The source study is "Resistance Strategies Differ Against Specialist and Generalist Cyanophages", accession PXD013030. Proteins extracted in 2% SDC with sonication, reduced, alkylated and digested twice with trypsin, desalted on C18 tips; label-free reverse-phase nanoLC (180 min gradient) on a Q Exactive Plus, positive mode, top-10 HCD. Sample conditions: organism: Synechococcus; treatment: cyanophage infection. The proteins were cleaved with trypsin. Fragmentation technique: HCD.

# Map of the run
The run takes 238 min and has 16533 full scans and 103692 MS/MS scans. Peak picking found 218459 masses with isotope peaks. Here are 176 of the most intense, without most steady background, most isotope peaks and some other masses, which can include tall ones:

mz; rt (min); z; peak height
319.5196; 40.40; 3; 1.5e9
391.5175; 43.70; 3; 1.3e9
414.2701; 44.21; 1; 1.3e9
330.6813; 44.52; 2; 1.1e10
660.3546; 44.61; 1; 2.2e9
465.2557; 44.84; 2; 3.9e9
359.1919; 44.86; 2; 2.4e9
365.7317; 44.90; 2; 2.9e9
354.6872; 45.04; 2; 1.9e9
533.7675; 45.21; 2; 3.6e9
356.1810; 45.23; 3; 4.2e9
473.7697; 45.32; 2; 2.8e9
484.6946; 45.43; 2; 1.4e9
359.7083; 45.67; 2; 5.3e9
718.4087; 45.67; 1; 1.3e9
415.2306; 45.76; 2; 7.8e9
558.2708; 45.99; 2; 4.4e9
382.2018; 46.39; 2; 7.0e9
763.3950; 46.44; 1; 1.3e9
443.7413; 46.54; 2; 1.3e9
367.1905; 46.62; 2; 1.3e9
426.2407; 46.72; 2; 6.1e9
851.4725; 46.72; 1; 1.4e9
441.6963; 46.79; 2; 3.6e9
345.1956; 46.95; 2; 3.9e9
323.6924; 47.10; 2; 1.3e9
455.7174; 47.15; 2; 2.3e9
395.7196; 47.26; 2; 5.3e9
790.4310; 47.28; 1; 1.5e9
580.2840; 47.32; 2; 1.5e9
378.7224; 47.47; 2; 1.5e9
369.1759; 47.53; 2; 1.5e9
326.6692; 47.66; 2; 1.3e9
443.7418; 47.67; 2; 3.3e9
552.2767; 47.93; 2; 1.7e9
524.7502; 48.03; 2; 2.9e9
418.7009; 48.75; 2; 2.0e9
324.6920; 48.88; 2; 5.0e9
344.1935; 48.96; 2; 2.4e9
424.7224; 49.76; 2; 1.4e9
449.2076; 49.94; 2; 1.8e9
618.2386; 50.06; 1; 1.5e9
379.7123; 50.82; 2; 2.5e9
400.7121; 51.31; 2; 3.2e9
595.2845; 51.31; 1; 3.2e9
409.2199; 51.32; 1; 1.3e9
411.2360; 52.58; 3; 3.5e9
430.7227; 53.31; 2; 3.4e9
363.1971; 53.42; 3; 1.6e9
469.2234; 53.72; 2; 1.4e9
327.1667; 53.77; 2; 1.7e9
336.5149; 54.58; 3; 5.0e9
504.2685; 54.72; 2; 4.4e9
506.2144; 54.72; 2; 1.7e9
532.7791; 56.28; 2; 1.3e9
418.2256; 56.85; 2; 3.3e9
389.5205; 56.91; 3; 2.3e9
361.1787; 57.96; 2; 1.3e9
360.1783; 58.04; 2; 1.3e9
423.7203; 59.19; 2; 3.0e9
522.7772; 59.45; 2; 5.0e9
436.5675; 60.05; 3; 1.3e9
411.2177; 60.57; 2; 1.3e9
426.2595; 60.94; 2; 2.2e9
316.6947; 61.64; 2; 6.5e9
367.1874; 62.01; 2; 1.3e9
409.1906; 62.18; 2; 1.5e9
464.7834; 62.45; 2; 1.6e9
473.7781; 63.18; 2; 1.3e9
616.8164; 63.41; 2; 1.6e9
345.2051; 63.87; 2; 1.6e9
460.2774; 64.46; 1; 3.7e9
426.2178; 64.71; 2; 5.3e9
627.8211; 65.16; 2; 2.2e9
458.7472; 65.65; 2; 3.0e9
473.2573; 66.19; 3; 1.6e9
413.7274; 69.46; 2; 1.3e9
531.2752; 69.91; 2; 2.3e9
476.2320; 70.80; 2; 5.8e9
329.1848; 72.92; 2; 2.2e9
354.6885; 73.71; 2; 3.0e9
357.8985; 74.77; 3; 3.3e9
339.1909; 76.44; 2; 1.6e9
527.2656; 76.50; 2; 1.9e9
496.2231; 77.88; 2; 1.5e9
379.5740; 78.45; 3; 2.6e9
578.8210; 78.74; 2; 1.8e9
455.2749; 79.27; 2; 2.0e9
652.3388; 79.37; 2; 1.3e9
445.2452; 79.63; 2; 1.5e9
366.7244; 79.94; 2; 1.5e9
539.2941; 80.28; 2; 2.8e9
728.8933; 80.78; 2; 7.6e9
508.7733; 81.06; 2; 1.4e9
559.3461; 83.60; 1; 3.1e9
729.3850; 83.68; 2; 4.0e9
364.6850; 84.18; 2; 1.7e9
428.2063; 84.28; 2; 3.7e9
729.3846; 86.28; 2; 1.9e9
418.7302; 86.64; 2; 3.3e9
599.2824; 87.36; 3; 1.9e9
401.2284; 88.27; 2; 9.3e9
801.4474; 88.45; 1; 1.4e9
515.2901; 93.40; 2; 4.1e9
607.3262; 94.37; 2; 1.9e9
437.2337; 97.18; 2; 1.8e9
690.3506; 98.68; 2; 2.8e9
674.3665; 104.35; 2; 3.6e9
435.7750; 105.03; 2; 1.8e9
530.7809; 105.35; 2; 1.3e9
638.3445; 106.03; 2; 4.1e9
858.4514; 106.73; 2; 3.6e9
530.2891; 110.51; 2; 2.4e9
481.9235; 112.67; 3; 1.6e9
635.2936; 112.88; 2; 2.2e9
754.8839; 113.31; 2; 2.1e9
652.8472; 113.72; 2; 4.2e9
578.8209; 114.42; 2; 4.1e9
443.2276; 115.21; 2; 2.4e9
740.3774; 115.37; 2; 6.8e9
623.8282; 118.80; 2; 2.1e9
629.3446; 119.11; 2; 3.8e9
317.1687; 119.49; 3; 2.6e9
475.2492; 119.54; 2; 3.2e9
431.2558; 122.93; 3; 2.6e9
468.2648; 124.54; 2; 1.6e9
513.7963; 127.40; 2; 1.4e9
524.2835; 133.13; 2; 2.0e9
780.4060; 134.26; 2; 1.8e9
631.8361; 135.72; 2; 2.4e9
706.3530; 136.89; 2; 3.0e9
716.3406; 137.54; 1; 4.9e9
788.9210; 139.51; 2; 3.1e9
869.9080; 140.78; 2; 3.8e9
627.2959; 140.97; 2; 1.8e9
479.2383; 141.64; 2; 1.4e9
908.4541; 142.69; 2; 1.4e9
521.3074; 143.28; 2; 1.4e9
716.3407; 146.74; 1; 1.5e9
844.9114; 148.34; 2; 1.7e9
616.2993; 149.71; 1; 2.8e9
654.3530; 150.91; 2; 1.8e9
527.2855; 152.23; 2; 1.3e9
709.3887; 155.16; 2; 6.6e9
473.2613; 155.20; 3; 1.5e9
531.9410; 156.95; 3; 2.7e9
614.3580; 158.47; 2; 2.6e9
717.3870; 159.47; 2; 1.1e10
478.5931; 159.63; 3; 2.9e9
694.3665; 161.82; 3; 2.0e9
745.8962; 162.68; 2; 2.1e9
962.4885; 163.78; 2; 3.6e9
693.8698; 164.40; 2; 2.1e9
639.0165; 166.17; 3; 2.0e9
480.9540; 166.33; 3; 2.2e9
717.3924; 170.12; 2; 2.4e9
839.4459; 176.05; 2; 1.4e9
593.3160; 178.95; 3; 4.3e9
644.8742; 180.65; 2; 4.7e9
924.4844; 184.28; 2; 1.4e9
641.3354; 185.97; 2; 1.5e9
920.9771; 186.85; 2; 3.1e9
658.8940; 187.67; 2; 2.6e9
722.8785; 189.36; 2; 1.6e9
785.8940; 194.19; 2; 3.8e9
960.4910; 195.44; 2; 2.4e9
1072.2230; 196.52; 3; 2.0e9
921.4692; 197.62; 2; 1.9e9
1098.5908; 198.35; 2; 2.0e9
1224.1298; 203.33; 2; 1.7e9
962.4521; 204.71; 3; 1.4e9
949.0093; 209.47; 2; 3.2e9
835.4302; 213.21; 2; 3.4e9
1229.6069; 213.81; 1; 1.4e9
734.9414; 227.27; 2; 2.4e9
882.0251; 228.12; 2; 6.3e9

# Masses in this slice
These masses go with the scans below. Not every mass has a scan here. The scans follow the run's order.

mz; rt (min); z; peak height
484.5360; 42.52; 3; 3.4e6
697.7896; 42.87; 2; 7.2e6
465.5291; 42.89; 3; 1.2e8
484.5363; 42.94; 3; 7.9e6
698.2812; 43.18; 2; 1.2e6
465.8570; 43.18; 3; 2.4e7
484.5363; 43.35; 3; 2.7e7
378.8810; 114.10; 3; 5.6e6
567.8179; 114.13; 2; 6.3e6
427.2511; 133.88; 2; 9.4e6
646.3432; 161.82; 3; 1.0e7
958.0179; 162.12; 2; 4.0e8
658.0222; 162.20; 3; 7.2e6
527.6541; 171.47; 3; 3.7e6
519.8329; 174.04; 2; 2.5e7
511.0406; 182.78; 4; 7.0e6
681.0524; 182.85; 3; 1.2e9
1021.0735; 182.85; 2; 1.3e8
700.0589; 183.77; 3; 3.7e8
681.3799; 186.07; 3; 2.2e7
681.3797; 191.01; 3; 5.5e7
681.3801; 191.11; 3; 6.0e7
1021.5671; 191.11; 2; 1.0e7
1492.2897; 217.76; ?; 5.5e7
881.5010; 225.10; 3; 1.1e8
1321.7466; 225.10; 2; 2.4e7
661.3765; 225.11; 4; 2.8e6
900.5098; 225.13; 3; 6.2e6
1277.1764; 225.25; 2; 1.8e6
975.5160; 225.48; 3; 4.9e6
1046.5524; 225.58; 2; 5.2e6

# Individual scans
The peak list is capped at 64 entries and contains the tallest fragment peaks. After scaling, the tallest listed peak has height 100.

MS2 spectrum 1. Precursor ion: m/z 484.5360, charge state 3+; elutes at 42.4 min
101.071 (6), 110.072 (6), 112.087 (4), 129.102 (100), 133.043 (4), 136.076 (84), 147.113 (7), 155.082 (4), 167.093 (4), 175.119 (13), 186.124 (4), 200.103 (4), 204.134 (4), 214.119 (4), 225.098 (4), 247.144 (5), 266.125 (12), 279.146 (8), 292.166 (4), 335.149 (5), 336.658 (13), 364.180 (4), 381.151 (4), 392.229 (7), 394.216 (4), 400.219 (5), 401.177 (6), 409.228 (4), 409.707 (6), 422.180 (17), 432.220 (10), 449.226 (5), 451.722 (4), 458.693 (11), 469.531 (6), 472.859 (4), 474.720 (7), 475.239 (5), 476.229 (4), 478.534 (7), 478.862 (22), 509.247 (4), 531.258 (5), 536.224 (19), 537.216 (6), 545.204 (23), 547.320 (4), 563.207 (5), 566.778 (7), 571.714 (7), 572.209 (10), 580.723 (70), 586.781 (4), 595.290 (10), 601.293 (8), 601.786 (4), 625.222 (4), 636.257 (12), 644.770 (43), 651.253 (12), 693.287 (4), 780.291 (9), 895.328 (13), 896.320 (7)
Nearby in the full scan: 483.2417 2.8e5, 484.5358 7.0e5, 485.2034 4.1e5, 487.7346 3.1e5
Top candidate: YKAH[Carbamidomethyl]DEDNSC[Carbamidomethyl]R
ID confidence: probable
Labelled peaks: {"imm Y": 136.076, "y9++": 580.723, "y10++": 644.770, "y8++": 545.204, "precursor-NH3+++": 478.862, "y4+": 536.224, "y3+": 422.180, "y1+": 175.119, "y7+": 895.328, "b5++": 336.658, "y10-NH3++": 636.257, "int AH[Carbamidomethyl]": 266.125, "y5+": 651.253, "b7++": 458.693, "y9-NH3++": 572.209, "y6+": 780.291, "b4++": 279.146, "precursor-H2O+++": 478.534, "y9-H2O++": 571.714, "b6++": 401.177, "imm H": 110.072, "y2+": 335.149, "int KAH[Carbamidomethyl]D": 509.247, "int AH[Carbamidomethyl]D": 381.151, "b2+": 292.166, "imm R-NH3": 112.087, "imm C(cam)": 133.043, "int KAH[Carbamidomethyl]": 394.216}

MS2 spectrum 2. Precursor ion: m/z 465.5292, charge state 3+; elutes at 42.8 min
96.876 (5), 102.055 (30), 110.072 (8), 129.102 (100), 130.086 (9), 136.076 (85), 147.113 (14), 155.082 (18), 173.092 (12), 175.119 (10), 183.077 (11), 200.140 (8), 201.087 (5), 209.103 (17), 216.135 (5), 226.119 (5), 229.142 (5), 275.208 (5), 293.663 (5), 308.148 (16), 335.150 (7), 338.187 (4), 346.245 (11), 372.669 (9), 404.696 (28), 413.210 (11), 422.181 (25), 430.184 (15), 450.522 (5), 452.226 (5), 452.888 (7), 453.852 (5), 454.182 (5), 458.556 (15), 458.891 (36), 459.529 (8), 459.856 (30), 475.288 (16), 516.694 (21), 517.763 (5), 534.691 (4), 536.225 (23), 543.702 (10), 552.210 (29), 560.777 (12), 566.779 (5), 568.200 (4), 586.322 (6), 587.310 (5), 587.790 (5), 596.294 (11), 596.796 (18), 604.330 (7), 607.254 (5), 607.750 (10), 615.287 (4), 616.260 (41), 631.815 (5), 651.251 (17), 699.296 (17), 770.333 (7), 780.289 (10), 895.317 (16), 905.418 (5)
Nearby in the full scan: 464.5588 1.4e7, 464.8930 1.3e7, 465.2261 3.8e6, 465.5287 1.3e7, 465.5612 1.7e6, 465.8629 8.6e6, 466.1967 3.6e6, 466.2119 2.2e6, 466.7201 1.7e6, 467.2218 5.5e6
Compared with scan 1, this peptide measures about 57.02 Da lighter. The peaks in common include that scan's y1+, y2+, y3+, y4+, y5+, y6+ and y7+. Moved by the same mass, divided by the ion's charge: scan 1's b5++ to 308.148, b6++ to 372.669, b7++ to 430.184, y8++ to 516.694, y9++ to 552.210.
Top candidate: YKAHDEDNSC[Carbamidomethyl]R
ID confidence: secure
Labelled peaks: {"imm Y": 136.076, "y10++": 616.260, "imm E": 102.055, "precursor-NH3+++": 459.856, "y9++": 552.210, "y3+": 422.181, "y4+": 536.225, "y8++": 516.694, "int AH": 209.103, "y5+": 651.251, "b5++": 308.148, "y7+": 895.317, "b7++": 430.184, "y6+": 780.289, "y9-NH3++": 543.702, "y10-NH3++": 607.750, "y1+": 175.119, "b6++": 372.669, "int KA": 200.140, "precursor-H2O+++": 459.529, "imm H": 110.072, "y2+": 335.150, "y10-H2O++": 607.254, "int KAHD": 452.226, "b5+": 615.287}

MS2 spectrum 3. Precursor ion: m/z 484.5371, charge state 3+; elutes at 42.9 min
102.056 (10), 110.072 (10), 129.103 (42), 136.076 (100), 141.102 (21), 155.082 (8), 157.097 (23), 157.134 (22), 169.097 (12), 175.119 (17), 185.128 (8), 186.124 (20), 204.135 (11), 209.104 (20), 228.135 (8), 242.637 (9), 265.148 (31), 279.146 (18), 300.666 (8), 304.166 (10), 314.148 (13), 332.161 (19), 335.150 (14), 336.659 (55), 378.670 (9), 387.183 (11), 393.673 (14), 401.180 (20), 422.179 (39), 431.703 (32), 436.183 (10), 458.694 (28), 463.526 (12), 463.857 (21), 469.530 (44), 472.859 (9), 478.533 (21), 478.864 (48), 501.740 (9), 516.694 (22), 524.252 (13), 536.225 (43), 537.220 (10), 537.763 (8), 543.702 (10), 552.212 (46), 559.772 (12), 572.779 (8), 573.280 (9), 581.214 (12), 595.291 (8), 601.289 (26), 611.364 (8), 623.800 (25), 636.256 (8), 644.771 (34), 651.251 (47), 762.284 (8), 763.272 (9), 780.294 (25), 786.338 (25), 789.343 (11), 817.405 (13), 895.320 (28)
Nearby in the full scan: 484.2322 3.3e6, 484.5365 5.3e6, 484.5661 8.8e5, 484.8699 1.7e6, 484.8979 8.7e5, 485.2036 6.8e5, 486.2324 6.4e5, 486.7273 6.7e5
The same precursor as scan 1 and at about the same time. A modification may sit on another residue here, which would move the fragments between the two sites. Recurring here: scan 1's y1+, y2+, y3+, y4+, y5+, y6+, y7+ and y10++.
Top candidate: YK[Carbamidomethyl]AHDEDNSC[Carbamidomethyl]R
ID confidence: favoured
Close rivals: [Carbamidomethyl]-YKAHDEDNSC[Carbamidomethyl]R (outside chance)
Labelled peaks, taking the likeliest candidate: {"imm Y": 136.076, "b5++": 336.659, "precursor-NH3+++": 478.864, "y5+": 651.251, "y9++": 552.212, "y4+": 536.225, "y3+": 422.179, "y10++": 644.771, "y7+": 895.320, "b7++": 458.694, "y6+": 780.294, "y8++": 516.694, "precursor-H2O+++": 478.533, "b6++": 401.180, "int AH": 209.104, "b2-NH3+": 332.161, "b4++": 279.146, "y1+": 175.119, "y2+": 335.150, "imm E": 102.056, "imm H": 110.072, "y9-NH3++": 543.702, "y6-NH3+": 763.272, "y10-NH3++": 636.256, "y6-H2O+": 762.284}

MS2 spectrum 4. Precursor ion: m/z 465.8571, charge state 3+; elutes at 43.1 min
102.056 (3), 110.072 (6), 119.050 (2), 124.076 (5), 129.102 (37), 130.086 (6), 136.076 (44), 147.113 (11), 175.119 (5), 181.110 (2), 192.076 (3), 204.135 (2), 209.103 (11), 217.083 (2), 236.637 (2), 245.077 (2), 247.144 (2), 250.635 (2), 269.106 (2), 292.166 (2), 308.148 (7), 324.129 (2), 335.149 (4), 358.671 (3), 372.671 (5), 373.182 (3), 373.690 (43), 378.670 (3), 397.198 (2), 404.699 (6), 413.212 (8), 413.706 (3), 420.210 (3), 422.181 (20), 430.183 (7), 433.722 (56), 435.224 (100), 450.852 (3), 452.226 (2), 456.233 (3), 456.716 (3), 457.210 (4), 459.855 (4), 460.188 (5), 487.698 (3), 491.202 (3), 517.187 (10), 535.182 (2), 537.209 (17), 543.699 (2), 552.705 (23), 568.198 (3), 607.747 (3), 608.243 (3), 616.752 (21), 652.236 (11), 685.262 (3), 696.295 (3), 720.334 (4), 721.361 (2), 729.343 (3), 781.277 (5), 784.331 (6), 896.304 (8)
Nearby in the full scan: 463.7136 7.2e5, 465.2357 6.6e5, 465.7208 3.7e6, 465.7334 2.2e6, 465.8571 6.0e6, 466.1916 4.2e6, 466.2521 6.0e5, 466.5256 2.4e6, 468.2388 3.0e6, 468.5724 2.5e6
Against scan 2, the neutral mass is about 0.98 Da heavier. The peaks in common include scan 2's b5++, b6++, b7++, y1+, y2+ and y3+. Moved by the same mass, divided by the ion's charge: scan 2's y4+ to 537.209, y5+ to 652.236, y6+ to 781.277, y7+ to 896.304, y8++ to 517.187.
Top candidate: YKAHDEDN[Deamidated]SC[Carbamidomethyl]R
ID confidence: secure
Labelled peaks: {"imm Y": 136.076, "y9++": 552.705, "y10++": 616.752, "y3+": 422.181, "y4+": 537.209, "y5+": 652.236, "y8++": 517.187, "y7+": 896.304, "b7++": 430.183, "b5++": 308.148, "imm H": 110.072, "b6++": 372.671, "precursor-H2O+++ M+1": 460.188, "y6+": 781.277, "y1+": 175.119, "precursor-H2O+++": 459.855, "y2+": 335.149, "imm E": 102.056, "b8++": 487.698, "y10-NH3++": 608.243, "y10-H2O++": 607.747, "int AHD": 324.129, "y9-H2O++": 543.699, "int KAHD": 452.226, "y4++": 269.106, "b4++": 250.635, "b2+": 292.166}

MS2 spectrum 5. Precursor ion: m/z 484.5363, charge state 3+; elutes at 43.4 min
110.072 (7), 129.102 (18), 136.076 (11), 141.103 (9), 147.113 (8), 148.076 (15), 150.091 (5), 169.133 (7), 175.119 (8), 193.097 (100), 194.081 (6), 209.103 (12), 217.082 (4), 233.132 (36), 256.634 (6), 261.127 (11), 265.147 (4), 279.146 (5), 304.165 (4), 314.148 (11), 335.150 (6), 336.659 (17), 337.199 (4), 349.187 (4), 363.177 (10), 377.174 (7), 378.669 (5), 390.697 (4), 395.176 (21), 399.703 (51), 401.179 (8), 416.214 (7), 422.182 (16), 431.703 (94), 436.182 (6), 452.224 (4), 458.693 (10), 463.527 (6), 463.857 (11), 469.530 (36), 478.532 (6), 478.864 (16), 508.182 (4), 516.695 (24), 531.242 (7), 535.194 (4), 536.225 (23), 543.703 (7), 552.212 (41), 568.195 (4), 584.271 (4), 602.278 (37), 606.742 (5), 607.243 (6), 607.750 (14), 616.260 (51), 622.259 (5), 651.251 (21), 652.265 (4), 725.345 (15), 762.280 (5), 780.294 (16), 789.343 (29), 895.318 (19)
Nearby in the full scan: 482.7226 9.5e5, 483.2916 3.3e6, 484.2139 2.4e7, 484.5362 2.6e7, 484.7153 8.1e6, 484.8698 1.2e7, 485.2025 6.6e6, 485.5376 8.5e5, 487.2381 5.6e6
The same precursor as scan 1. A modification may sit on another residue here, which would move the fragments between the two sites. The peaks in common include that scan's b7++, y1+, y2+, y3+, y4+, y5+, y6+ and y7+.
Top candidate: [Carbamidomethyl]-YKAHDEDNSC[Carbamidomethyl]R
ID confidence: favoured
Close rivals: YK[Carbamidomethyl]AHDEDNSC[Carbamidomethyl]R (outside chance)
Labelled peaks, taking the likeliest candidate: {"a1+": 193.097, "y10++": 616.260, "y9++": 552.212, "y8++": 516.695, "y4+": 536.225, "y5+": 651.251, "y7+": 895.318, "b5++": 336.659, "y3+": 422.182, "precursor-NH3+++": 478.864, "y6+": 780.294, "y10-NH3++": 607.750, "int AH": 209.103, "imm Y": 136.076, "b7++": 458.693, "y1+": 175.119, "b6++": 401.179, "imm H": 110.072, "y9-NH3++": 543.703, "precursor-H2O+++": 478.532, "y2+": 335.150, "b4++": 279.146, "y6-H2O+": 762.280, "b2+": 349.187, "y8-NH3++": 508.182, "int KAHD": 452.224, "int KAH": 337.199}

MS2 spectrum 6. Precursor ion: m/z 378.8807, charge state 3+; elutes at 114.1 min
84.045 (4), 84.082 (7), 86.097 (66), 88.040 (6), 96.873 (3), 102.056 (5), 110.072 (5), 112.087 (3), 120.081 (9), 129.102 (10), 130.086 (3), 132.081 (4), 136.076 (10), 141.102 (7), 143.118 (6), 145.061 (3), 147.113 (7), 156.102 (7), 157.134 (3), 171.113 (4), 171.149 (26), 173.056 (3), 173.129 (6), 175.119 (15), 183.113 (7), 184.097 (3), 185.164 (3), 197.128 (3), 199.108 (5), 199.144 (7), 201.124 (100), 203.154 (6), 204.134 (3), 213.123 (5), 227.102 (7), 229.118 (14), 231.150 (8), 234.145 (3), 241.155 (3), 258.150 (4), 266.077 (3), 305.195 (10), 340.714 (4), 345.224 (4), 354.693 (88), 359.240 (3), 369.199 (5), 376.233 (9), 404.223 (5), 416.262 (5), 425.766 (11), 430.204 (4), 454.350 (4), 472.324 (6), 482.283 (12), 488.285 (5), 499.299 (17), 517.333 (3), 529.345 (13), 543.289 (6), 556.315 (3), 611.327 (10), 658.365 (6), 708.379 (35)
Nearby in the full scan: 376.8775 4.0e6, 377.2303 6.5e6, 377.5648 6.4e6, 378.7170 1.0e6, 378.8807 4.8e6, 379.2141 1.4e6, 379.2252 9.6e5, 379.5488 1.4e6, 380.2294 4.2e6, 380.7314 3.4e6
Top candidate: DIVVPEIH[Carbamidomethyl]R
ID confidence: probable
Labelled peaks: {"a2+": 201.124, "y5++": 354.693, "imm L/I": 86.097, "y5+": 708.379, "int VV-CO": 171.149, "y1+": 175.119, "b2+": 229.118, "y3+": 482.283, "y4+": 611.327, "int PE": 227.102, "int VV": 199.144, "a1+": 88.040, "imm H": 110.072, "imm E": 102.056, "int PE-CO": 199.108, "y2+": 369.199, "y6++": 404.223, "imm E-H2O": 84.045, "imm R-NH3": 112.087, "int VP": 197.128}

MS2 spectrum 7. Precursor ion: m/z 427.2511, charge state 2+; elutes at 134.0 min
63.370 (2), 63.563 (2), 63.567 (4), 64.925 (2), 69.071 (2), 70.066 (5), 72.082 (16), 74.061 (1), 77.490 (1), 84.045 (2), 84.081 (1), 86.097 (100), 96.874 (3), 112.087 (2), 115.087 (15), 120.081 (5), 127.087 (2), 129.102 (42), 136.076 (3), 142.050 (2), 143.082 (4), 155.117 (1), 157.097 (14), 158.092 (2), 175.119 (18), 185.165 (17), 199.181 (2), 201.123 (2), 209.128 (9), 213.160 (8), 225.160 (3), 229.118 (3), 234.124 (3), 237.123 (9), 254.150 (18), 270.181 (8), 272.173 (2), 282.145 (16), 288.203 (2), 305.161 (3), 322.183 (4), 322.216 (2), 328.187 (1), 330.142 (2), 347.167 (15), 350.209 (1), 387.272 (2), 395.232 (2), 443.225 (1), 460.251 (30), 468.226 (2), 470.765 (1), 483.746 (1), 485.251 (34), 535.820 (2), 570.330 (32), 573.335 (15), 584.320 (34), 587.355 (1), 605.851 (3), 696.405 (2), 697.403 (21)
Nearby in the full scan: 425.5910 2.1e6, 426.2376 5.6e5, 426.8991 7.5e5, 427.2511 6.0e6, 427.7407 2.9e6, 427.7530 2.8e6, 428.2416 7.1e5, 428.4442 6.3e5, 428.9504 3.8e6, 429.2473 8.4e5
Top candidate: GVIVYFR
ID confidence: secure
Labelled peaks: {"imm L/I": 86.097, "a2+": 129.102, "y3+": 485.251, "y4+": 584.320, "y5+": 697.403, "y1+": 175.119, "int VI-CO": 185.165, "imm V": 72.082, "b2+": 157.097, "b3+": 270.181, "int VI": 213.160, "imm F": 120.081, "y2-NH3+": 305.161, "imm Y": 136.076, "y1-NH3+": 158.092, "y3-NH3+": 468.226, "imm R-NH3": 112.087}

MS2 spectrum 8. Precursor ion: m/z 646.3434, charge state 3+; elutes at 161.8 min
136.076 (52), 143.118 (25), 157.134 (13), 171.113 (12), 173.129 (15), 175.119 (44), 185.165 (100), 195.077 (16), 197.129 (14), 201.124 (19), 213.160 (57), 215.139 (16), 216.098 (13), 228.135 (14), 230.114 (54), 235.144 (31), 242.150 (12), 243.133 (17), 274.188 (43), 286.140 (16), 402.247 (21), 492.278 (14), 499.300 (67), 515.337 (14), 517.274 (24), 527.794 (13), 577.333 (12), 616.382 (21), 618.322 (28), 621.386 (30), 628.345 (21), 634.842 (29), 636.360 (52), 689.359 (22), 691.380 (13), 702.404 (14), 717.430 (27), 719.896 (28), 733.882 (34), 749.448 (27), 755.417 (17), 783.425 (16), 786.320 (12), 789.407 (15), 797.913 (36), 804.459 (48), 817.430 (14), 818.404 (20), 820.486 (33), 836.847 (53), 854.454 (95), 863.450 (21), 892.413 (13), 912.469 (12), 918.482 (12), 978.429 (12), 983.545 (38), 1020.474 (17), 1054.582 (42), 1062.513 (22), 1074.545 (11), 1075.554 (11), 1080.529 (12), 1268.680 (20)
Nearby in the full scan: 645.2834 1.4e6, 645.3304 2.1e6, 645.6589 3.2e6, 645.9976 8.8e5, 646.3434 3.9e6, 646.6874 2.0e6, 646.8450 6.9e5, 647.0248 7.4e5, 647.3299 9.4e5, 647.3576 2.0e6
Top candidate: TQLQGQVDQLSTTIINR with a sodium ion in place of a proton (+21.982 Da); the site is not settled
ID confidence: probable
Labelled peaks: {"y15++": 854.454, "b2+": 230.114, "y7+": 804.459, "y1+": 175.119, "y14++": 797.913, "y13++": 733.882, "y6+": 717.430, "y3+": 402.247, "y5+": 616.382, "b9+": 1020.474, "b7+": 755.417, "y14-NH3++": 789.407, "y4+": 515.337, "b8+": 892.413, "y16++": 918.482}

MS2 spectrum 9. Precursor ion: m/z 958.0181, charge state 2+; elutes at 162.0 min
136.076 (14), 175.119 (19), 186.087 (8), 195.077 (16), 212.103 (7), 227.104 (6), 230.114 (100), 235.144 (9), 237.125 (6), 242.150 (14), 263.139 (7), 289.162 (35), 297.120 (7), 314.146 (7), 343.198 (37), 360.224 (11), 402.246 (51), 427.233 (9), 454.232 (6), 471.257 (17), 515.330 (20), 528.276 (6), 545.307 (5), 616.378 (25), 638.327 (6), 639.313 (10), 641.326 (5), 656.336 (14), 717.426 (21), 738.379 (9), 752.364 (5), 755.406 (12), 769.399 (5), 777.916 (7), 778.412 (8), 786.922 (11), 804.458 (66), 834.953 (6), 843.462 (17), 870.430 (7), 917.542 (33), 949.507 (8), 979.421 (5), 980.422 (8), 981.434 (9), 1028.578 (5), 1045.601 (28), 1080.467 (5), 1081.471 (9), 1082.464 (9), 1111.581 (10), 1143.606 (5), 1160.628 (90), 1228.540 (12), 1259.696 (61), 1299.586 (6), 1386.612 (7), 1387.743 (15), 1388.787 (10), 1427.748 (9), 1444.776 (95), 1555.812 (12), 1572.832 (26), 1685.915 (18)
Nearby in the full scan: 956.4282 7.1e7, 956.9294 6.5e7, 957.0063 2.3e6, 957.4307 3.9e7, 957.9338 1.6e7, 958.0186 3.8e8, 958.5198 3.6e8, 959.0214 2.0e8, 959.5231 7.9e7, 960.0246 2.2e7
Relative to scan 8, this peptide measures about 21.99 Da lighter. Shared peaks include that scan's b2+, b7+, y1+, y3+, y4+, y5+, y6+ and y7+. Shifted by that mass, divided by the ion's charge: that scan's b8+ to 870.430, y14++ to 786.922, y15++ to 843.462.
Top candidate: TQLQGQVDQLSTTIINR
ID confidence: secure
Labelled peaks: {"b2+": 230.114, "y13+": 1444.776, "y10+": 1160.628, "y7+": 804.458, "y11+": 1259.696, "y3+": 402.246, "b3+": 343.198, "y2+": 289.162, "y8+": 917.542, "y9+": 1045.601, "y14+": 1572.832, "y5+": 616.378, "y6+": 717.426, "y4+": 515.330, "y1+": 175.119, "y15+": 1685.915, "b4+": 471.257, "y15++": 843.462, "y12+": 1387.743, "int QL": 242.150, "b6+": 656.336, "b7+": 755.406, "y14-NH3+": 1555.812, "y14++": 786.922, "b6-NH3+": 639.313, "b10+": 1111.581, "b7-NH3+": 738.379, "y13-NH3+": 1427.748, "int QLQG": 427.233, "y14-NH3++": 778.412, "precursor-NH3++": 949.507, "int QG": 186.087, "y14-H2O++": 777.916, "b8+": 870.430, "int QGQ": 314.146, "b2-H2O+": 212.103, "b5+": 528.276, "b6-H2O+": 638.327, "y15-NH3++": 834.953, "b4-NH3+": 454.232, "y9-NH3+": 1028.578, "y10-NH3+": 1143.606}

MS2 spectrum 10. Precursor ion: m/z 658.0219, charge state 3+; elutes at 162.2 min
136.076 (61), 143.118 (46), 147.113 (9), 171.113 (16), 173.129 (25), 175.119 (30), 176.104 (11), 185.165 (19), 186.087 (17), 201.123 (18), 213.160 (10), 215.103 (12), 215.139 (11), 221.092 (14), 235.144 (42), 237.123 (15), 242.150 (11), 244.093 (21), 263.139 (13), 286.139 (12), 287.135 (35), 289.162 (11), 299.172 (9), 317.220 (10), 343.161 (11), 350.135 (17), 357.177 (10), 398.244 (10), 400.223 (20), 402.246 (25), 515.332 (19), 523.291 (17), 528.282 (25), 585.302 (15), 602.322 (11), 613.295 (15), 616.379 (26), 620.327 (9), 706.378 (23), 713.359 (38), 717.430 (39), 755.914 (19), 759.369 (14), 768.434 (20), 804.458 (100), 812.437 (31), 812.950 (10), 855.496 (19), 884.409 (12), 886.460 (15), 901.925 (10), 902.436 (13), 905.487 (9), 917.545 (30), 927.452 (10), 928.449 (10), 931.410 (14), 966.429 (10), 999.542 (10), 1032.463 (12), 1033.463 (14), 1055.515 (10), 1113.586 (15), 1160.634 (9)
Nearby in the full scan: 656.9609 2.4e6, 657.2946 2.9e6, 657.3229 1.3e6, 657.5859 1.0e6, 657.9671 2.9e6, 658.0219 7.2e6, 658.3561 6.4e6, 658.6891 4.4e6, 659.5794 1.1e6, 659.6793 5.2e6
Against scan 9, this peptide measures about 57.02 Da heavier. The peaks in common include that scan's y2+, y3+, y4+, y5+, y6+, y7+, y8+ and y10+. Moved by the same mass: that scan's b2+ to 287.135, b3+ to 400.223, b4+ to 528.282, b5+ to 585.302, b6+ to 713.359.
Top candidate: [Carbamidomethyl]-TQLQGQVDQLSTTIINR
ID confidence: favoured
Labelled peaks: {"y7+": 804.458, "y6+": 717.430, "b6+": 713.359, "b2+": 287.135, "b7+": 812.437, "y1+": 175.119, "y8+": 917.545, "y5+": 616.379, "y3+": 402.246, "b4+": 528.282, "b3+": 400.223, "y4+": 515.332, "b5+": 585.302, "int QVD": 343.161, "y2+": 289.162, "b8+ M+1": 928.449, "int DQL": 357.177, "b8+": 927.452, "b9+": 1055.515, "y10+": 1160.634, "int LQG": 299.172}

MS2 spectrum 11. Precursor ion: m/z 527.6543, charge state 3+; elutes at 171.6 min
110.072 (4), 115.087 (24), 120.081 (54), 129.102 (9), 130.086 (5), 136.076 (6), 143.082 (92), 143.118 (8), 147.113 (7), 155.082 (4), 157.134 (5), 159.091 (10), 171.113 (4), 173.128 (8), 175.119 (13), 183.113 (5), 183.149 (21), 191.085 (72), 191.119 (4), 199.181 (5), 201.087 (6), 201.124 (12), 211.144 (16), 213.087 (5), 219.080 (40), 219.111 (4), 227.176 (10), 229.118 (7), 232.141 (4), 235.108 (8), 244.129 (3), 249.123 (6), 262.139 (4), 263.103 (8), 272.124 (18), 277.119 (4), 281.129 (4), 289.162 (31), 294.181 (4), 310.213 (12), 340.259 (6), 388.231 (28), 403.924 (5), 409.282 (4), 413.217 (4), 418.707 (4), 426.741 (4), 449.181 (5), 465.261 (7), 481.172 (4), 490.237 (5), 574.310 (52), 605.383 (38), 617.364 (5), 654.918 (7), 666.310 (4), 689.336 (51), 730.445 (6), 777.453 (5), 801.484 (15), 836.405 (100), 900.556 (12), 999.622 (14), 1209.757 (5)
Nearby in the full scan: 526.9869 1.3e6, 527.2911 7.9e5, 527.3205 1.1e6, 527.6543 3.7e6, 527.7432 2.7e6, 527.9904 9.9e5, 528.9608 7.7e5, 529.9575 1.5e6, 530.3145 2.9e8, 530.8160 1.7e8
Top candidate: AAEVPIVVAINKIDK as its M+1 isotope
ID confidence: secure
Labelled peaks: {"b2+": 143.082, "y11++": 605.383, "a2+": 115.087, "b3+": 272.124, "y7+": 801.484, "y9+": 999.622, "int VPI": 310.213, "y8+": 900.556, "y1-H2O+": 129.102, "y1+": 147.113, "y12++": 654.918, "y6+": 730.445, "y11+": 1209.757, "y5+": 617.364, "y1-NH3+": 130.086, "int VPIV": 409.282, "y2+": 262.139, "a3+": 244.129}

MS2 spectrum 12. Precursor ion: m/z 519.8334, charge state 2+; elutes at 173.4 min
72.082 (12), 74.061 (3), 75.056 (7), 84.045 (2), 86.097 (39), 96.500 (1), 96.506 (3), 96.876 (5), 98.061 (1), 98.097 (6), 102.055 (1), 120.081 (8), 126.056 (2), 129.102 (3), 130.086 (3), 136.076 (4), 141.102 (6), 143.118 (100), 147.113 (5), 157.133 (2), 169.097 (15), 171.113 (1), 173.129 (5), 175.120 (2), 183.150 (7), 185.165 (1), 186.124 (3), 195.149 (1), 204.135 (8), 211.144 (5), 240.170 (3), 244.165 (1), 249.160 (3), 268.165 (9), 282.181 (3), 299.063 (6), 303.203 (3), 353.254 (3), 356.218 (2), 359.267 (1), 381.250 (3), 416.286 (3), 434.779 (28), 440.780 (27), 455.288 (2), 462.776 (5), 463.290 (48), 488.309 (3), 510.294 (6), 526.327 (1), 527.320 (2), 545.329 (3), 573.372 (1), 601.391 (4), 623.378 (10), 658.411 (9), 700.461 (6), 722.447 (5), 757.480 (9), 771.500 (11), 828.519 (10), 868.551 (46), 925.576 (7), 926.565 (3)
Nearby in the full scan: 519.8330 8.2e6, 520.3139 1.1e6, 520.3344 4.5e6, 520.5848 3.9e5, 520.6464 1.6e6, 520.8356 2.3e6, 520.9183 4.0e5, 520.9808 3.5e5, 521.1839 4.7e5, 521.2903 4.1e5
Top candidate: IAPVELGLVK
ID confidence: uncertain
Close rivals: IAVPELGLVK (outside chance)
Labelled peaks, taking the likeliest candidate: {"y9++": 463.290, "imm L/I": 86.097, "imm V": 72.082, "b6+": 623.378, "int APV": 268.165, "y7+": 757.480, "y6+": 658.411, "y9+": 925.576, "b5+": 510.294, "y1+": 147.113, "b4+": 381.250, "b3+": 282.181, "y1-NH3+": 130.086, "y1-H2O+": 129.102, "y4+": 416.286, "a4+": 353.254, "imm E-H2O": 84.045, "a2+": 157.133, "y3+": 359.267, "imm E": 102.055}

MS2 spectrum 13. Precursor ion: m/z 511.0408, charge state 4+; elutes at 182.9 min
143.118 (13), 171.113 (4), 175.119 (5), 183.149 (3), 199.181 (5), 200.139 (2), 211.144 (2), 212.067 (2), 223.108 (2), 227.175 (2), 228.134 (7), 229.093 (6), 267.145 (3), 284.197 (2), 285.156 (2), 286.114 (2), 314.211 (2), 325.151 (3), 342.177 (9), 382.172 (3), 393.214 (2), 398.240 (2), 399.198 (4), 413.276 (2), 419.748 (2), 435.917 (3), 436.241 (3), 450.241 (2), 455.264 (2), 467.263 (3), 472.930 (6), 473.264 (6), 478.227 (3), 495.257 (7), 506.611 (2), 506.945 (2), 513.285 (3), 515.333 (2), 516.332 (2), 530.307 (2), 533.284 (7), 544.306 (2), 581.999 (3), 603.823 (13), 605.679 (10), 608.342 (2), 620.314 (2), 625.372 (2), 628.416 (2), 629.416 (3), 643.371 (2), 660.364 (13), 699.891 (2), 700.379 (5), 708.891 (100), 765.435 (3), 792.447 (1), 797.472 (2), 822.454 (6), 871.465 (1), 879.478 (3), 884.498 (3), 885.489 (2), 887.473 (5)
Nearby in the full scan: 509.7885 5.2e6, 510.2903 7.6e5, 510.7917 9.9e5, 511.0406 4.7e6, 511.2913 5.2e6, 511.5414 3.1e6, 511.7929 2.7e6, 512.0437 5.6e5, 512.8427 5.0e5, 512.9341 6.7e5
Top candidate: GLINNLPLYRPGISPNFR
ID confidence: secure
Labelled peaks: {"y12++": 708.891, "a2+": 143.118, "y10++": 603.823, "y11++": 660.364, "int INN": 342.177, "b5-NH3+": 495.257, "int IN": 228.134, "y4+": 533.284, "y12+++ M+1": 473.264, "y12+++": 472.930, "int NN": 229.093, "y14++": 822.454, "y8+": 887.473, "y12-NH3++": 700.379, "int LI-CO": 199.181, "y1+": 175.119, "b2+": 171.113, "y4++": 267.145, "y13++": 765.435, "y9-H2O++": 513.285, "int LP-CO": 183.149, "y15++": 879.478, "int IN-CO": 200.139, "b3+": 284.197, "int LI": 227.175, "y5+": 620.314, "int PLYR": 530.307, "b6-NH3+": 608.342, "b4+": 398.240, "y12-H2O++": 699.891, "int LINN": 455.264, "b6+": 625.372, "int LP": 211.144}

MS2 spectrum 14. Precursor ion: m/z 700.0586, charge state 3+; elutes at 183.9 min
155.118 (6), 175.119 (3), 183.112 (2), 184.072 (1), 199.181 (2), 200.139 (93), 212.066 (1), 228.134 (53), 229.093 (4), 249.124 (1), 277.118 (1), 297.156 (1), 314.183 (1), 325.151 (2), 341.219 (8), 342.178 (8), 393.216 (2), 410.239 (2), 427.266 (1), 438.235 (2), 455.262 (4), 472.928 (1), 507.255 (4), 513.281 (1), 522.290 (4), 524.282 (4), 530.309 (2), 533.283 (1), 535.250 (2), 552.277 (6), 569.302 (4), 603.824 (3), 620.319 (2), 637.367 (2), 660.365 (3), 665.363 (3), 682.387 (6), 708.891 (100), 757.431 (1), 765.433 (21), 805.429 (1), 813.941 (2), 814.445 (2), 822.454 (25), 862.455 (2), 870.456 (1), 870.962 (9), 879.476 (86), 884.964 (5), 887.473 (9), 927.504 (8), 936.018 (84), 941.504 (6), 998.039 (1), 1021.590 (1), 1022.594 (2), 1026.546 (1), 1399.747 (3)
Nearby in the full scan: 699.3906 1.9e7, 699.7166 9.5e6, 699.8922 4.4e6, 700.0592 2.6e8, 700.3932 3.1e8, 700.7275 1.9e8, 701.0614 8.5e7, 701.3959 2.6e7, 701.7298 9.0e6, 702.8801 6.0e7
Compared with scan 13, this peptide measures about 57.02 Da heavier. Shared peaks include scan 13's y5+, y8+, y10++, y11++, y12++, y13++, y14++ and y15++. Moved by the same mass: scan 13's b2+ to 228.134, b3+ to 341.219, b4+ to 455.262, b6+ to 682.387.
Top candidate: [Carbamidomethyl]-GLINNLPLYRPGISPNFR
ID confidence: uncertain
Labelled peaks: {"y12++": 708.891, "a2+": 200.139, "y15++": 879.476, "y16++": 936.018, "b2+": 228.134, "y14++": 822.454, "y13++": 765.433, "y15-NH3++": 870.962, "y8+": 887.473, "int INN": 342.178, "y16-NH3++": 927.504, "b3+": 341.219, "b5-NH3+": 552.277, "b6+": 682.387, "int NN": 229.093, "y9++": 522.290, "b4+": 455.262, "b5+": 569.302, "y10++": 603.824, "b6-NH3+": 665.363, "y12-NH3+": 1399.747, "y11++": 660.365, "y1+": 175.119, "y14-NH3++ M+1": 814.445, "int PLYR": 530.309, "b4-NH3+": 438.235, "y5+": 620.319, "y14-NH3++": 813.941, "y4+": 533.283, "a4+": 427.266, "y9-H2O++": 513.281, "y9-NH3+": 1026.546}

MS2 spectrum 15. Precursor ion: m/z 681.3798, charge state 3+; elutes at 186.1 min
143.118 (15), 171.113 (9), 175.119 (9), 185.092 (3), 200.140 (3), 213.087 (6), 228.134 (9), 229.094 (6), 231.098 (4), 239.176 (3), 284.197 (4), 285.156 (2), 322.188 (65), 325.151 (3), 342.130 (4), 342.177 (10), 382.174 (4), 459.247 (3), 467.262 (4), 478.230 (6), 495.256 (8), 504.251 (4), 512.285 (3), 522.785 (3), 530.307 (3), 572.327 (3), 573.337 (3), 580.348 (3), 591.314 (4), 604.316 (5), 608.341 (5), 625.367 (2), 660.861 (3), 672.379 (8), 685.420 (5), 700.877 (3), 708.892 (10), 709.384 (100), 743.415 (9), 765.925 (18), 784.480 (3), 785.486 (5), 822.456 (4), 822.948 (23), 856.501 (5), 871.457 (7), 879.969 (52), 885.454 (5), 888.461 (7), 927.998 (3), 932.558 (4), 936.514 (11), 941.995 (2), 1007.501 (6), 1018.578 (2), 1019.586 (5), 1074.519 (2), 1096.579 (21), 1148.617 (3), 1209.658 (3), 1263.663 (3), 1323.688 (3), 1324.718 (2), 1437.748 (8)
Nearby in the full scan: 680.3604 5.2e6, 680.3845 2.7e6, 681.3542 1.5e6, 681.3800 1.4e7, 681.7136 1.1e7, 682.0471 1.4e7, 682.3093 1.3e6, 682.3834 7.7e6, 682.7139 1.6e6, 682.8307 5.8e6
Compared with scan 13, the neutral mass is about 0.98 Da heavier. Recurring here: that scan's b2+, b3+, b6+ and y1+. Shifted by that mass, divided by the ion's charge: scan 13's y8+ to 888.461, y10++ to 604.316, y11++ to 660.861, y12++ to 709.384, y13++ to 765.925.
Top candidate: GLINNLPLYRPGISPN[Deamidated]FR
ID confidence: secure
Labelled peaks: {"y12++": 709.384, "y2+": 322.188, "y15++": 879.969, "y14++": 822.948, "y13++": 765.925, "a2+": 143.118, "y16++": 936.514, "int INN": 342.177, "int IN": 228.134, "y1+": 175.119, "b2+": 171.113, "b5-NH3+": 495.256, "y8+": 888.461, "y15-NH3++": 871.457, "int PN[Deamidated]": 213.087, "int NN": 229.094, "y10++": 604.316, "b6-NH3+": 608.341, "b3+": 284.197, "y11++": 660.861, "y12-NH3++": 700.877, "b5+": 512.285, "int IN-CO": 200.140, "int PLYR": 530.307, "y9++": 522.785, "y16-NH3++": 927.998, "int SP": 185.092, "b6+": 625.367}

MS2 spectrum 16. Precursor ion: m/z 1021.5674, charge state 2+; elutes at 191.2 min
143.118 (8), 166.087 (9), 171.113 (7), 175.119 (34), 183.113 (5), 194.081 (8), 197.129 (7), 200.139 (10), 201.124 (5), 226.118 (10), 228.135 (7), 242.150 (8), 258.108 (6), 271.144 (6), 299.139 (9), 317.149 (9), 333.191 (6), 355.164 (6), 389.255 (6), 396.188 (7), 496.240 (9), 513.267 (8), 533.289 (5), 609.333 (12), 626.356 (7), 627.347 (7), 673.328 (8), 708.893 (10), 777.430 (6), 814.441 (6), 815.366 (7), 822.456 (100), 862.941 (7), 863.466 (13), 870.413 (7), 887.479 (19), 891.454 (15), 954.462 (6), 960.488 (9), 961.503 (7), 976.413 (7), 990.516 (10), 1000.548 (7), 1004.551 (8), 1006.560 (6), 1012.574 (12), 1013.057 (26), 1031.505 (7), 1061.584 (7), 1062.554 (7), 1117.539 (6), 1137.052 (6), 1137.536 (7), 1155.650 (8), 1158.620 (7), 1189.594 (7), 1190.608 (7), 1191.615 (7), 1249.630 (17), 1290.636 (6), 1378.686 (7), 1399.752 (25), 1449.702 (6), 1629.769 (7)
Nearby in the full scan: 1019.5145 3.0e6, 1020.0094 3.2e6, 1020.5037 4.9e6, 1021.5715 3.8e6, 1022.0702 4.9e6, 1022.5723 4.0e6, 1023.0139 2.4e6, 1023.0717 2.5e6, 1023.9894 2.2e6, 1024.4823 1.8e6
Compared with scan 13, the neutral mass is about 0.99 Da heavier. The peaks in common include that scan's b2+, y1+, y4+, y8+, y12++ and y14++. Moved by the same mass: scan 13's b6+ to 626.356.
Top candidate: GLIN[Deamidated]NLPLYRPGISPNFR
ID confidence: probable
Labelled peaks: {"y14++": 822.456, "y1+": 175.119, "precursor-NH3++": 1013.057, "y12-NH3+": 1399.752, "y8+": 887.479, "b6-NH3+": 609.333, "y12++": 708.893, "int NL-CO": 200.139, "b5-NH3+": 496.240, "a2+": 143.118, "b10+": 1155.650, "b5+": 513.267, "b6+": 626.356, "int NL": 228.135, "b2+": 171.113, "int IS": 201.124, "y4+": 533.289, "int IS-H2O": 183.113}

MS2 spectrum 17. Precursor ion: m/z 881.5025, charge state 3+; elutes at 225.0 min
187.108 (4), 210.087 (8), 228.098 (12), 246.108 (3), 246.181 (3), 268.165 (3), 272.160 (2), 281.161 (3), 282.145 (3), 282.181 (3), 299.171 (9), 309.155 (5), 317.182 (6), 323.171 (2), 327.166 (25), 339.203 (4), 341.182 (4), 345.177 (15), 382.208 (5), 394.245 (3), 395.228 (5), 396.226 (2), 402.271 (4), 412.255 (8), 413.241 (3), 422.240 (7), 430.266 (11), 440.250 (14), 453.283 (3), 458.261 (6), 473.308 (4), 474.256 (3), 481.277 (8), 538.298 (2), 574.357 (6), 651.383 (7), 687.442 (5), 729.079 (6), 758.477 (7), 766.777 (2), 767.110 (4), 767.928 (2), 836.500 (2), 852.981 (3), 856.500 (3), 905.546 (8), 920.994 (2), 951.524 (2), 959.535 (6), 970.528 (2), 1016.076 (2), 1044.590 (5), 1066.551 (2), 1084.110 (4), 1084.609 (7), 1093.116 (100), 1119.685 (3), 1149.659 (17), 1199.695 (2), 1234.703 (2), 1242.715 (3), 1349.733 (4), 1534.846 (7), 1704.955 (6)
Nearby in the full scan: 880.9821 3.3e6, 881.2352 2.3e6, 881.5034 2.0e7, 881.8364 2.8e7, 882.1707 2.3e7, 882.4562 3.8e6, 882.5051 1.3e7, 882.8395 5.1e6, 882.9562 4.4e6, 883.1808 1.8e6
Top candidate: GTSVLPGINVGIGKDDTLFALTAGVVK
ID confidence: secure
Labelled peaks: {"y22++": 1093.116, "b4-H2O+": 327.166, "y23++": 1149.659, "b4+": 345.177, "b5-H2O+": 440.250, "b3-H2O+": 228.098, "a5+": 430.266, "int PGINV": 481.277, "y9+": 905.546, "y15+": 1534.846, "y8+": 758.477, "y22-NH3++": 1084.609, "a4+": 317.182, "b5+": 458.261, "y19++": 959.535, "y6+": 574.357, "y17+": 1704.955, "int PGIN": 382.208, "y21++": 1044.590, "y7+": 687.442, "y4+": 402.271, "y5+": 473.308, "y13+": 1349.733, "y22-H2O++": 1084.110, "int SV": 187.108, "y17++": 852.981, "y2+": 246.181, "b3+": 246.108, "y25++": 1242.715, "y11+": 1119.685, "int LPG": 268.165, "int PGINVG": 538.298, "y12+": 1234.703, "y15++": 767.928, "y20++": 1016.076}

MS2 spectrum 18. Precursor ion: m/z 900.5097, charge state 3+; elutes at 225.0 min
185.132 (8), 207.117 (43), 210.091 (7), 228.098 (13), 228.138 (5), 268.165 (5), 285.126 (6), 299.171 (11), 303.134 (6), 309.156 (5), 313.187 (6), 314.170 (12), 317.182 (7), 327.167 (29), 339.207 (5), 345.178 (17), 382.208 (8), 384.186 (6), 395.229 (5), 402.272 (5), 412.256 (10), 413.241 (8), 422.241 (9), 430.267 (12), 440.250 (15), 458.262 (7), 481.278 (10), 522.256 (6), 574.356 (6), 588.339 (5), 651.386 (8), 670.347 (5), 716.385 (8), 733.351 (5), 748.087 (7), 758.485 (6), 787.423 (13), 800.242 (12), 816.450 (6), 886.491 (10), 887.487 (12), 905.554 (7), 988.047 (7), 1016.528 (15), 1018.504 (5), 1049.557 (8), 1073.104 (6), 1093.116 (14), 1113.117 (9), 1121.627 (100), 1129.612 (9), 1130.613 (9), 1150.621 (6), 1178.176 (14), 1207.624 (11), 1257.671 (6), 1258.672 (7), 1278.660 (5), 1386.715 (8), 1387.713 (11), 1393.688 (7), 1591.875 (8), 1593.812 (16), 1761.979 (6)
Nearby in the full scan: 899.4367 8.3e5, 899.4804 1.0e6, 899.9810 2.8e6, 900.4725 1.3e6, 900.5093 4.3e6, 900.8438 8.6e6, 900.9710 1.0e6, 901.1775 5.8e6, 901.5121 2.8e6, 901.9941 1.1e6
Top candidate: GTSVLPGINVGIGK[Carbamidomethyl]DDTLFALTAGVVK
ID confidence: outside chance
Close rivals: GTSVLPGINVGIGKD[Carbamidomethyl]DTLFALTAGVVK (outside chance); GTSVLPGINVGIGKDD[Carbamidomethyl]TLFALTAGVVK (outside chance)
Labelled peaks, taking the likeliest candidate: {"y22++": 1121.627, "b4-H2O+": 327.167, "b4+": 345.178, "b5-H2O+": 440.250, "y23++": 1178.176, "b3-H2O+": 228.098, "a5+": 430.267, "int PGINV": 481.278, "y22-NH3++": 1113.117, "y15+": 1591.875, "int PGIN": 382.208, "a4+": 317.182, "b5+": 458.262, "y19++": 988.047, "y9+": 905.554, "y17+": 1761.979, "y6+": 574.356, "y21++": 1073.104, "y8+": 758.485, "y4+": 402.272, "int LPG": 268.165}

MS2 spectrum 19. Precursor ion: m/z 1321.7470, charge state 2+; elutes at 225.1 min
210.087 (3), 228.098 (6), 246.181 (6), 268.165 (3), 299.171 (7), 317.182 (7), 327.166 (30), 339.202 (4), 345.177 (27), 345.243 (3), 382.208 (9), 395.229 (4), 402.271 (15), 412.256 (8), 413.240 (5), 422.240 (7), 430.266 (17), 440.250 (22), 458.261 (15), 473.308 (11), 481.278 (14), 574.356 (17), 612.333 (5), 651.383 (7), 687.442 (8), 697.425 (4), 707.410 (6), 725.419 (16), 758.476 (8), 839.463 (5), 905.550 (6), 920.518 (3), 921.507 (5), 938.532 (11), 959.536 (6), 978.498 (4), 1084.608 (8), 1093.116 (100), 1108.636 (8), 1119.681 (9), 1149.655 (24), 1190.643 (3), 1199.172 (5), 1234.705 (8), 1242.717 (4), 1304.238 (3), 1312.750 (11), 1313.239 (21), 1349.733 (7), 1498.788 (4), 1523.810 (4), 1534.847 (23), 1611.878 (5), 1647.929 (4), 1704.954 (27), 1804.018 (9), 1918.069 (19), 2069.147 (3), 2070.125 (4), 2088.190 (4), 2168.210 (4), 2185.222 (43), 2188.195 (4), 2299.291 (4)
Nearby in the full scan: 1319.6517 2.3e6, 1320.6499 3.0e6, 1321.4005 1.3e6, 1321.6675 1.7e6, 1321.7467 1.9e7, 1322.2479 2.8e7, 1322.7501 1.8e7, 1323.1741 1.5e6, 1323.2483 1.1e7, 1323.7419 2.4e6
The same neutral mass as scan 17, at another charge and at about the same time. The peaks in common include scan 17's y12+, y13+, y15+, y17+, y19++, y22++, y23++ and y25++.
Top candidate: GTSVLPGINVGIGKDDTLFALTAGVVK
ID confidence: secure
Labelled peaks: {"y22++": 1093.116, "y22+": 2185.222, "b4-H2O+": 327.166, "b4+": 345.177, "y17+": 1704.954, "y23++": 1149.655, "y15+": 1534.847, "b5-H2O+": 440.250, "precursor-NH3++": 1313.239, "y19+": 1918.069, "y6+": 574.356, "a5+": 430.266, "b8+": 725.419, "y4+": 402.271, "b5+": 458.261, "int PGINV": 481.278, "y5+": 473.308, "b10+": 938.532, "int PGIN": 382.208, "y11+": 1119.681, "y18+": 1804.018, "y8+": 758.476, "y7+": 687.442, "y22-NH3++": 1084.608, "b12+": 1108.636, "y12+": 1234.705, "a4+": 317.182, "y13+": 1349.733, "b3-H2O+": 228.098, "y2+": 246.181, "b8-H2O+": 707.410, "y9+": 905.550, "y19++": 959.536, "b9+": 839.463, "b7+": 612.333, "b10-NH3+": 921.507, "b16+": 1523.810, "y16+": 1647.929, "y22-NH3+": 2168.210, "y25++": 1242.717, "a8+": 697.425, "b10-H2O+": 920.518, "int LPG": 268.165, "b25-NH3++": 1190.643}

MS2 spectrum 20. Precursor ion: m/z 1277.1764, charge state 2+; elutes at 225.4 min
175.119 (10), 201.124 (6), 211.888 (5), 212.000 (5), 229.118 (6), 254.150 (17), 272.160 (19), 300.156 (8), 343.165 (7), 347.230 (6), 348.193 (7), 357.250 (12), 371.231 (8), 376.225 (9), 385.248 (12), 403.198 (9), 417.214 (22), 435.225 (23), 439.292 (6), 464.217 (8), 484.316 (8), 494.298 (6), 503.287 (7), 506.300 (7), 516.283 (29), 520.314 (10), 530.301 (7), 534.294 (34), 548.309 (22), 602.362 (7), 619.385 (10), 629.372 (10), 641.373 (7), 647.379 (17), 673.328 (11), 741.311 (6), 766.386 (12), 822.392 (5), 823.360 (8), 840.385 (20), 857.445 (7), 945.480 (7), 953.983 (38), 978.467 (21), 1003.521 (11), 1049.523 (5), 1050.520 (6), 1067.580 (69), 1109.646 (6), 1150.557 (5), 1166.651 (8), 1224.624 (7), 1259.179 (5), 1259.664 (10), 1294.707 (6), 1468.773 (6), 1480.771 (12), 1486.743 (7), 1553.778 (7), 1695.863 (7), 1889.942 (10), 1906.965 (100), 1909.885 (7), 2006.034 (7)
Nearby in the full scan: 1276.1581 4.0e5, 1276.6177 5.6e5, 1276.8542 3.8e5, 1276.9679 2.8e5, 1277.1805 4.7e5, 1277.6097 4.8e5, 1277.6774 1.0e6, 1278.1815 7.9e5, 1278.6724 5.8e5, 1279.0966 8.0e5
Top candidate: LSAIYVPNSQGEQVPLSEFFTVK
ID confidence: probable
Labelled peaks: {"y17+": 1906.965, "y9+": 1067.580, "y17++": 953.983, "int SAIY": 435.225, "b5+": 548.309, "b3+": 272.160, "b3-H2O+": 254.150, "b6+": 647.379, "a4+": 357.250, "y13+": 1480.771, "b4+": 385.248, "y18++": 1003.521, "y17-NH3+": 1889.942, "a5+": 520.314, "a6+": 619.385, "b6-H2O+": 629.372, "int IYV": 376.225, "y10+": 1166.651, "y17-NH3++": 945.480, "y18+": 2006.034, "int AIY": 348.193, "y7+": 857.445, "b5-H2O+": 530.301, "y15+": 1695.863, "y5+": 641.373, "b14+": 1486.743, "b2+": 201.124, "y4+": 494.298, "y11+": 1294.707, "y3+": 347.230}

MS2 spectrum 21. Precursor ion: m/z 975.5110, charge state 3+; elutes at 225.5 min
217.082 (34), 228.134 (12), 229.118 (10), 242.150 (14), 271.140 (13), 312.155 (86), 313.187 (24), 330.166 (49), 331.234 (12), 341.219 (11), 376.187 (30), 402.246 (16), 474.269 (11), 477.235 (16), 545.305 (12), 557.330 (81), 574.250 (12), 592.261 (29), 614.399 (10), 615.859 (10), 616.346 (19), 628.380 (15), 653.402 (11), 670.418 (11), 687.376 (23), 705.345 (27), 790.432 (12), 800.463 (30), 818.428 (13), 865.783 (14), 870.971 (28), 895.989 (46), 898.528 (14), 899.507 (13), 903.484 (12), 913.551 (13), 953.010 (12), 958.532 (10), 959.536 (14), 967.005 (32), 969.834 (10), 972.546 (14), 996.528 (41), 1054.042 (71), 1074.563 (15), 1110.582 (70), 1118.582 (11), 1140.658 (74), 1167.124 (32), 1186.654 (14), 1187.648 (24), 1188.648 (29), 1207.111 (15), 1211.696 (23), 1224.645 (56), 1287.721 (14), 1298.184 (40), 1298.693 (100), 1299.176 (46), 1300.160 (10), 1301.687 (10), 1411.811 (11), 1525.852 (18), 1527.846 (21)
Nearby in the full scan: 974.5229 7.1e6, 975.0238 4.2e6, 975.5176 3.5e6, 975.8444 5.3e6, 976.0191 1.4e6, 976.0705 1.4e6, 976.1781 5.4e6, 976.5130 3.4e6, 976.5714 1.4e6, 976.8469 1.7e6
Top candidate: DTLFDLLDSNPGYKDFGKEVIPEALK
ID confidence: probable
Labelled peaks: {"b3-H2O+": 312.155, "y5+": 557.330, "y19++": 1054.042, "y20++": 1110.582, "y22++": 1224.645, "b3+": 330.166, "y16++": 895.989, "y18++": 996.528, "b2+": 217.082, "y21++": 1167.124, "int LFD": 376.187, "b5+": 592.261, "b6+": 705.345, "b4+": 477.235, "y8+": 898.528, "y23+++": 865.783, "b7+": 818.428, "b5-H2O+": 574.250, "y3+": 331.234, "a7+": 790.432, "y17++": 953.010, "y24+++": 903.484, "y6+": 670.418, "precursor-NH3+++": 969.834, "y11++": 615.859}
Probably mixed in: LDSGDYDC[Carbamidomethyl]LILAAAGLER, 2+, precursor 976.48. Ions: b2+ 229.118, y4+ 474.269, y5+ 545.305, y6+ 616.346, y7+ 687.376, y8+ 800.463, y9+ 913.551, y11+ 1186.654, y12+ 1301.687

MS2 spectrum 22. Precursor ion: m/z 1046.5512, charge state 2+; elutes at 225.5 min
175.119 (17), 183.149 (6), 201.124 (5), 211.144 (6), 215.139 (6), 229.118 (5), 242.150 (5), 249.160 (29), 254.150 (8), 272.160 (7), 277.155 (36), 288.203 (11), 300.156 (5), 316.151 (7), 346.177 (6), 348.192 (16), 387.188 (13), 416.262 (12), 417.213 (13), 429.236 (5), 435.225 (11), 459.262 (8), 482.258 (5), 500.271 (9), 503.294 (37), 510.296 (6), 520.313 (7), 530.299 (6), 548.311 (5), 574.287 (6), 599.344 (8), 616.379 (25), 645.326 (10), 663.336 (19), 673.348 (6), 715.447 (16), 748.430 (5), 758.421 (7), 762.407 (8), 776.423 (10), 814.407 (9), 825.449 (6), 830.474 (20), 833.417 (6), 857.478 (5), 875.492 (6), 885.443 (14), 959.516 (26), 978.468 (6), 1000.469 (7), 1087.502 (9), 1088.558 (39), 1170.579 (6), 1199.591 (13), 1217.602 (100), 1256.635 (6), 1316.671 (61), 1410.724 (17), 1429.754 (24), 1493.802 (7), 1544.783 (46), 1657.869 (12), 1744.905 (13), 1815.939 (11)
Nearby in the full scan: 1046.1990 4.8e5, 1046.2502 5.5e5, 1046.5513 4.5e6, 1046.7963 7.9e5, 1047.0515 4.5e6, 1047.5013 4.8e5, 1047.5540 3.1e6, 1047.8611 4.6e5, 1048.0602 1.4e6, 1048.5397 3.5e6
Top candidate: YLASLDLVEEEDVLSQLR
ID confidence: secure
Labelled peaks: {"y10+": 1217.602, "y11+": 1316.671, "y13+": 1544.783, "y9+": 1088.558, "y4+": 503.294, "b2+": 277.155, "a2+": 249.160, "y8+": 959.516, "y5+": 616.379, "y12+": 1429.754, "y7+": 830.474, "b6+": 663.336, "y1+": 175.119, "b3+": 348.192, "y6+": 715.447, "b4-H2O+": 417.213, "y15+": 1744.905, "int ASLD": 387.188, "y10-H2O+": 1199.591, "y14+": 1657.869, "y3+": 416.262, "y2+": 288.203, "b4+": 435.225, "y16+": 1815.939, "b6-H2O+": 645.326, "b7+": 776.423, "int LAS-H2O": 254.150, "int SLD": 316.151, "a5+": 520.313, "int LAS": 272.160, "b5-H2O+": 530.299, "b8+": 875.492, "int LD": 229.118, "b8-H2O+": 857.478, "int SLDL": 429.236, "int SL": 201.124, "b5+": 548.311, "int QL": 242.150, "a7+": 748.430}

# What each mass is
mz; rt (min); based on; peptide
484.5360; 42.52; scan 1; YKAH[Carbamidomethyl]DEDNSC[Carbamidomethyl]R
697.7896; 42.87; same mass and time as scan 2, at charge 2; YKAHDEDNSC[Carbamidomethyl]R
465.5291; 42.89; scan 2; YKAHDEDNSC[Carbamidomethyl]R
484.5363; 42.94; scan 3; YK[Carbamidomethyl]AHDEDNSC[Carbamidomethyl]R (site uncertain)
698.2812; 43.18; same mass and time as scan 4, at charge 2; YKAHDEDN[Deamidated]SC[Carbamidomethyl]R
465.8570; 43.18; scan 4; YKAHDEDN[Deamidated]SC[Carbamidomethyl]R
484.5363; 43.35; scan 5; [Carbamidomethyl]-YKAHDEDNSC[Carbamidomethyl]R (uncertain)
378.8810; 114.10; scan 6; DIVVPEIH[Carbamidomethyl]R
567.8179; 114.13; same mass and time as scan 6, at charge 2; DIVVPEIH[Carbamidomethyl]R
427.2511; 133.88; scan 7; GVIVYFR
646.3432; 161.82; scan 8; TQLQGQVDQLSTTIINR with a sodium ion in place of a proton (+21.982 Da) (unlocalised)
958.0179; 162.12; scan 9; TQLQGQVDQLSTTIINR
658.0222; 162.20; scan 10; [Carbamidomethyl]-TQLQGQVDQLSTTIINR (uncertain)
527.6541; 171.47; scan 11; AAEVPIVVAINKIDK as its M+1 isotope
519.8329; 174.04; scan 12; IAPVELGLVK (only a guess)
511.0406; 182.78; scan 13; GLINNLPLYRPGISPNFR
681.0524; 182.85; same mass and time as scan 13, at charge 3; GLINNLPLYRPGISPNFR
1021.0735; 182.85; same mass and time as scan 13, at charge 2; GLINNLPLYRPGISPNFR
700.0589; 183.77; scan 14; [Carbamidomethyl]-GLINNLPLYRPGISPNFR (uncertain)
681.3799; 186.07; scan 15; GLINNLPLYRPGISPN[Deamidated]FR
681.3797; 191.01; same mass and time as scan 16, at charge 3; GLIN[Deamidated]NLPLYRPGISPNFR
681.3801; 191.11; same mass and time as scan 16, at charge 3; GLIN[Deamidated]NLPLYRPGISPNFR
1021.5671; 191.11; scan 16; GLIN[Deamidated]NLPLYRPGISPNFR
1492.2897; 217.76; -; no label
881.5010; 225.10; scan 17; GTSVLPGINVGIGKDDTLFALTAGVVK
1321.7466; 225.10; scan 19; GTSVLPGINVGIGKDDTLFALTAGVVK
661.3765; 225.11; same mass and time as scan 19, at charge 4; GTSVLPGINVGIGKDDTLFALTAGVVK
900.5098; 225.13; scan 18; GTSVLPGINVGIGK[Carbamidomethyl]DDTLFALTAGVVK (only a guess)
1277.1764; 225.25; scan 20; LSAIYVPNSQGEQVPLSEFFTVK
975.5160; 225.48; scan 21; DTLFDLLDSNPGYKDFGKEVIPEALK
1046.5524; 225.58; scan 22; YLASLDLVEEEDVLSQLR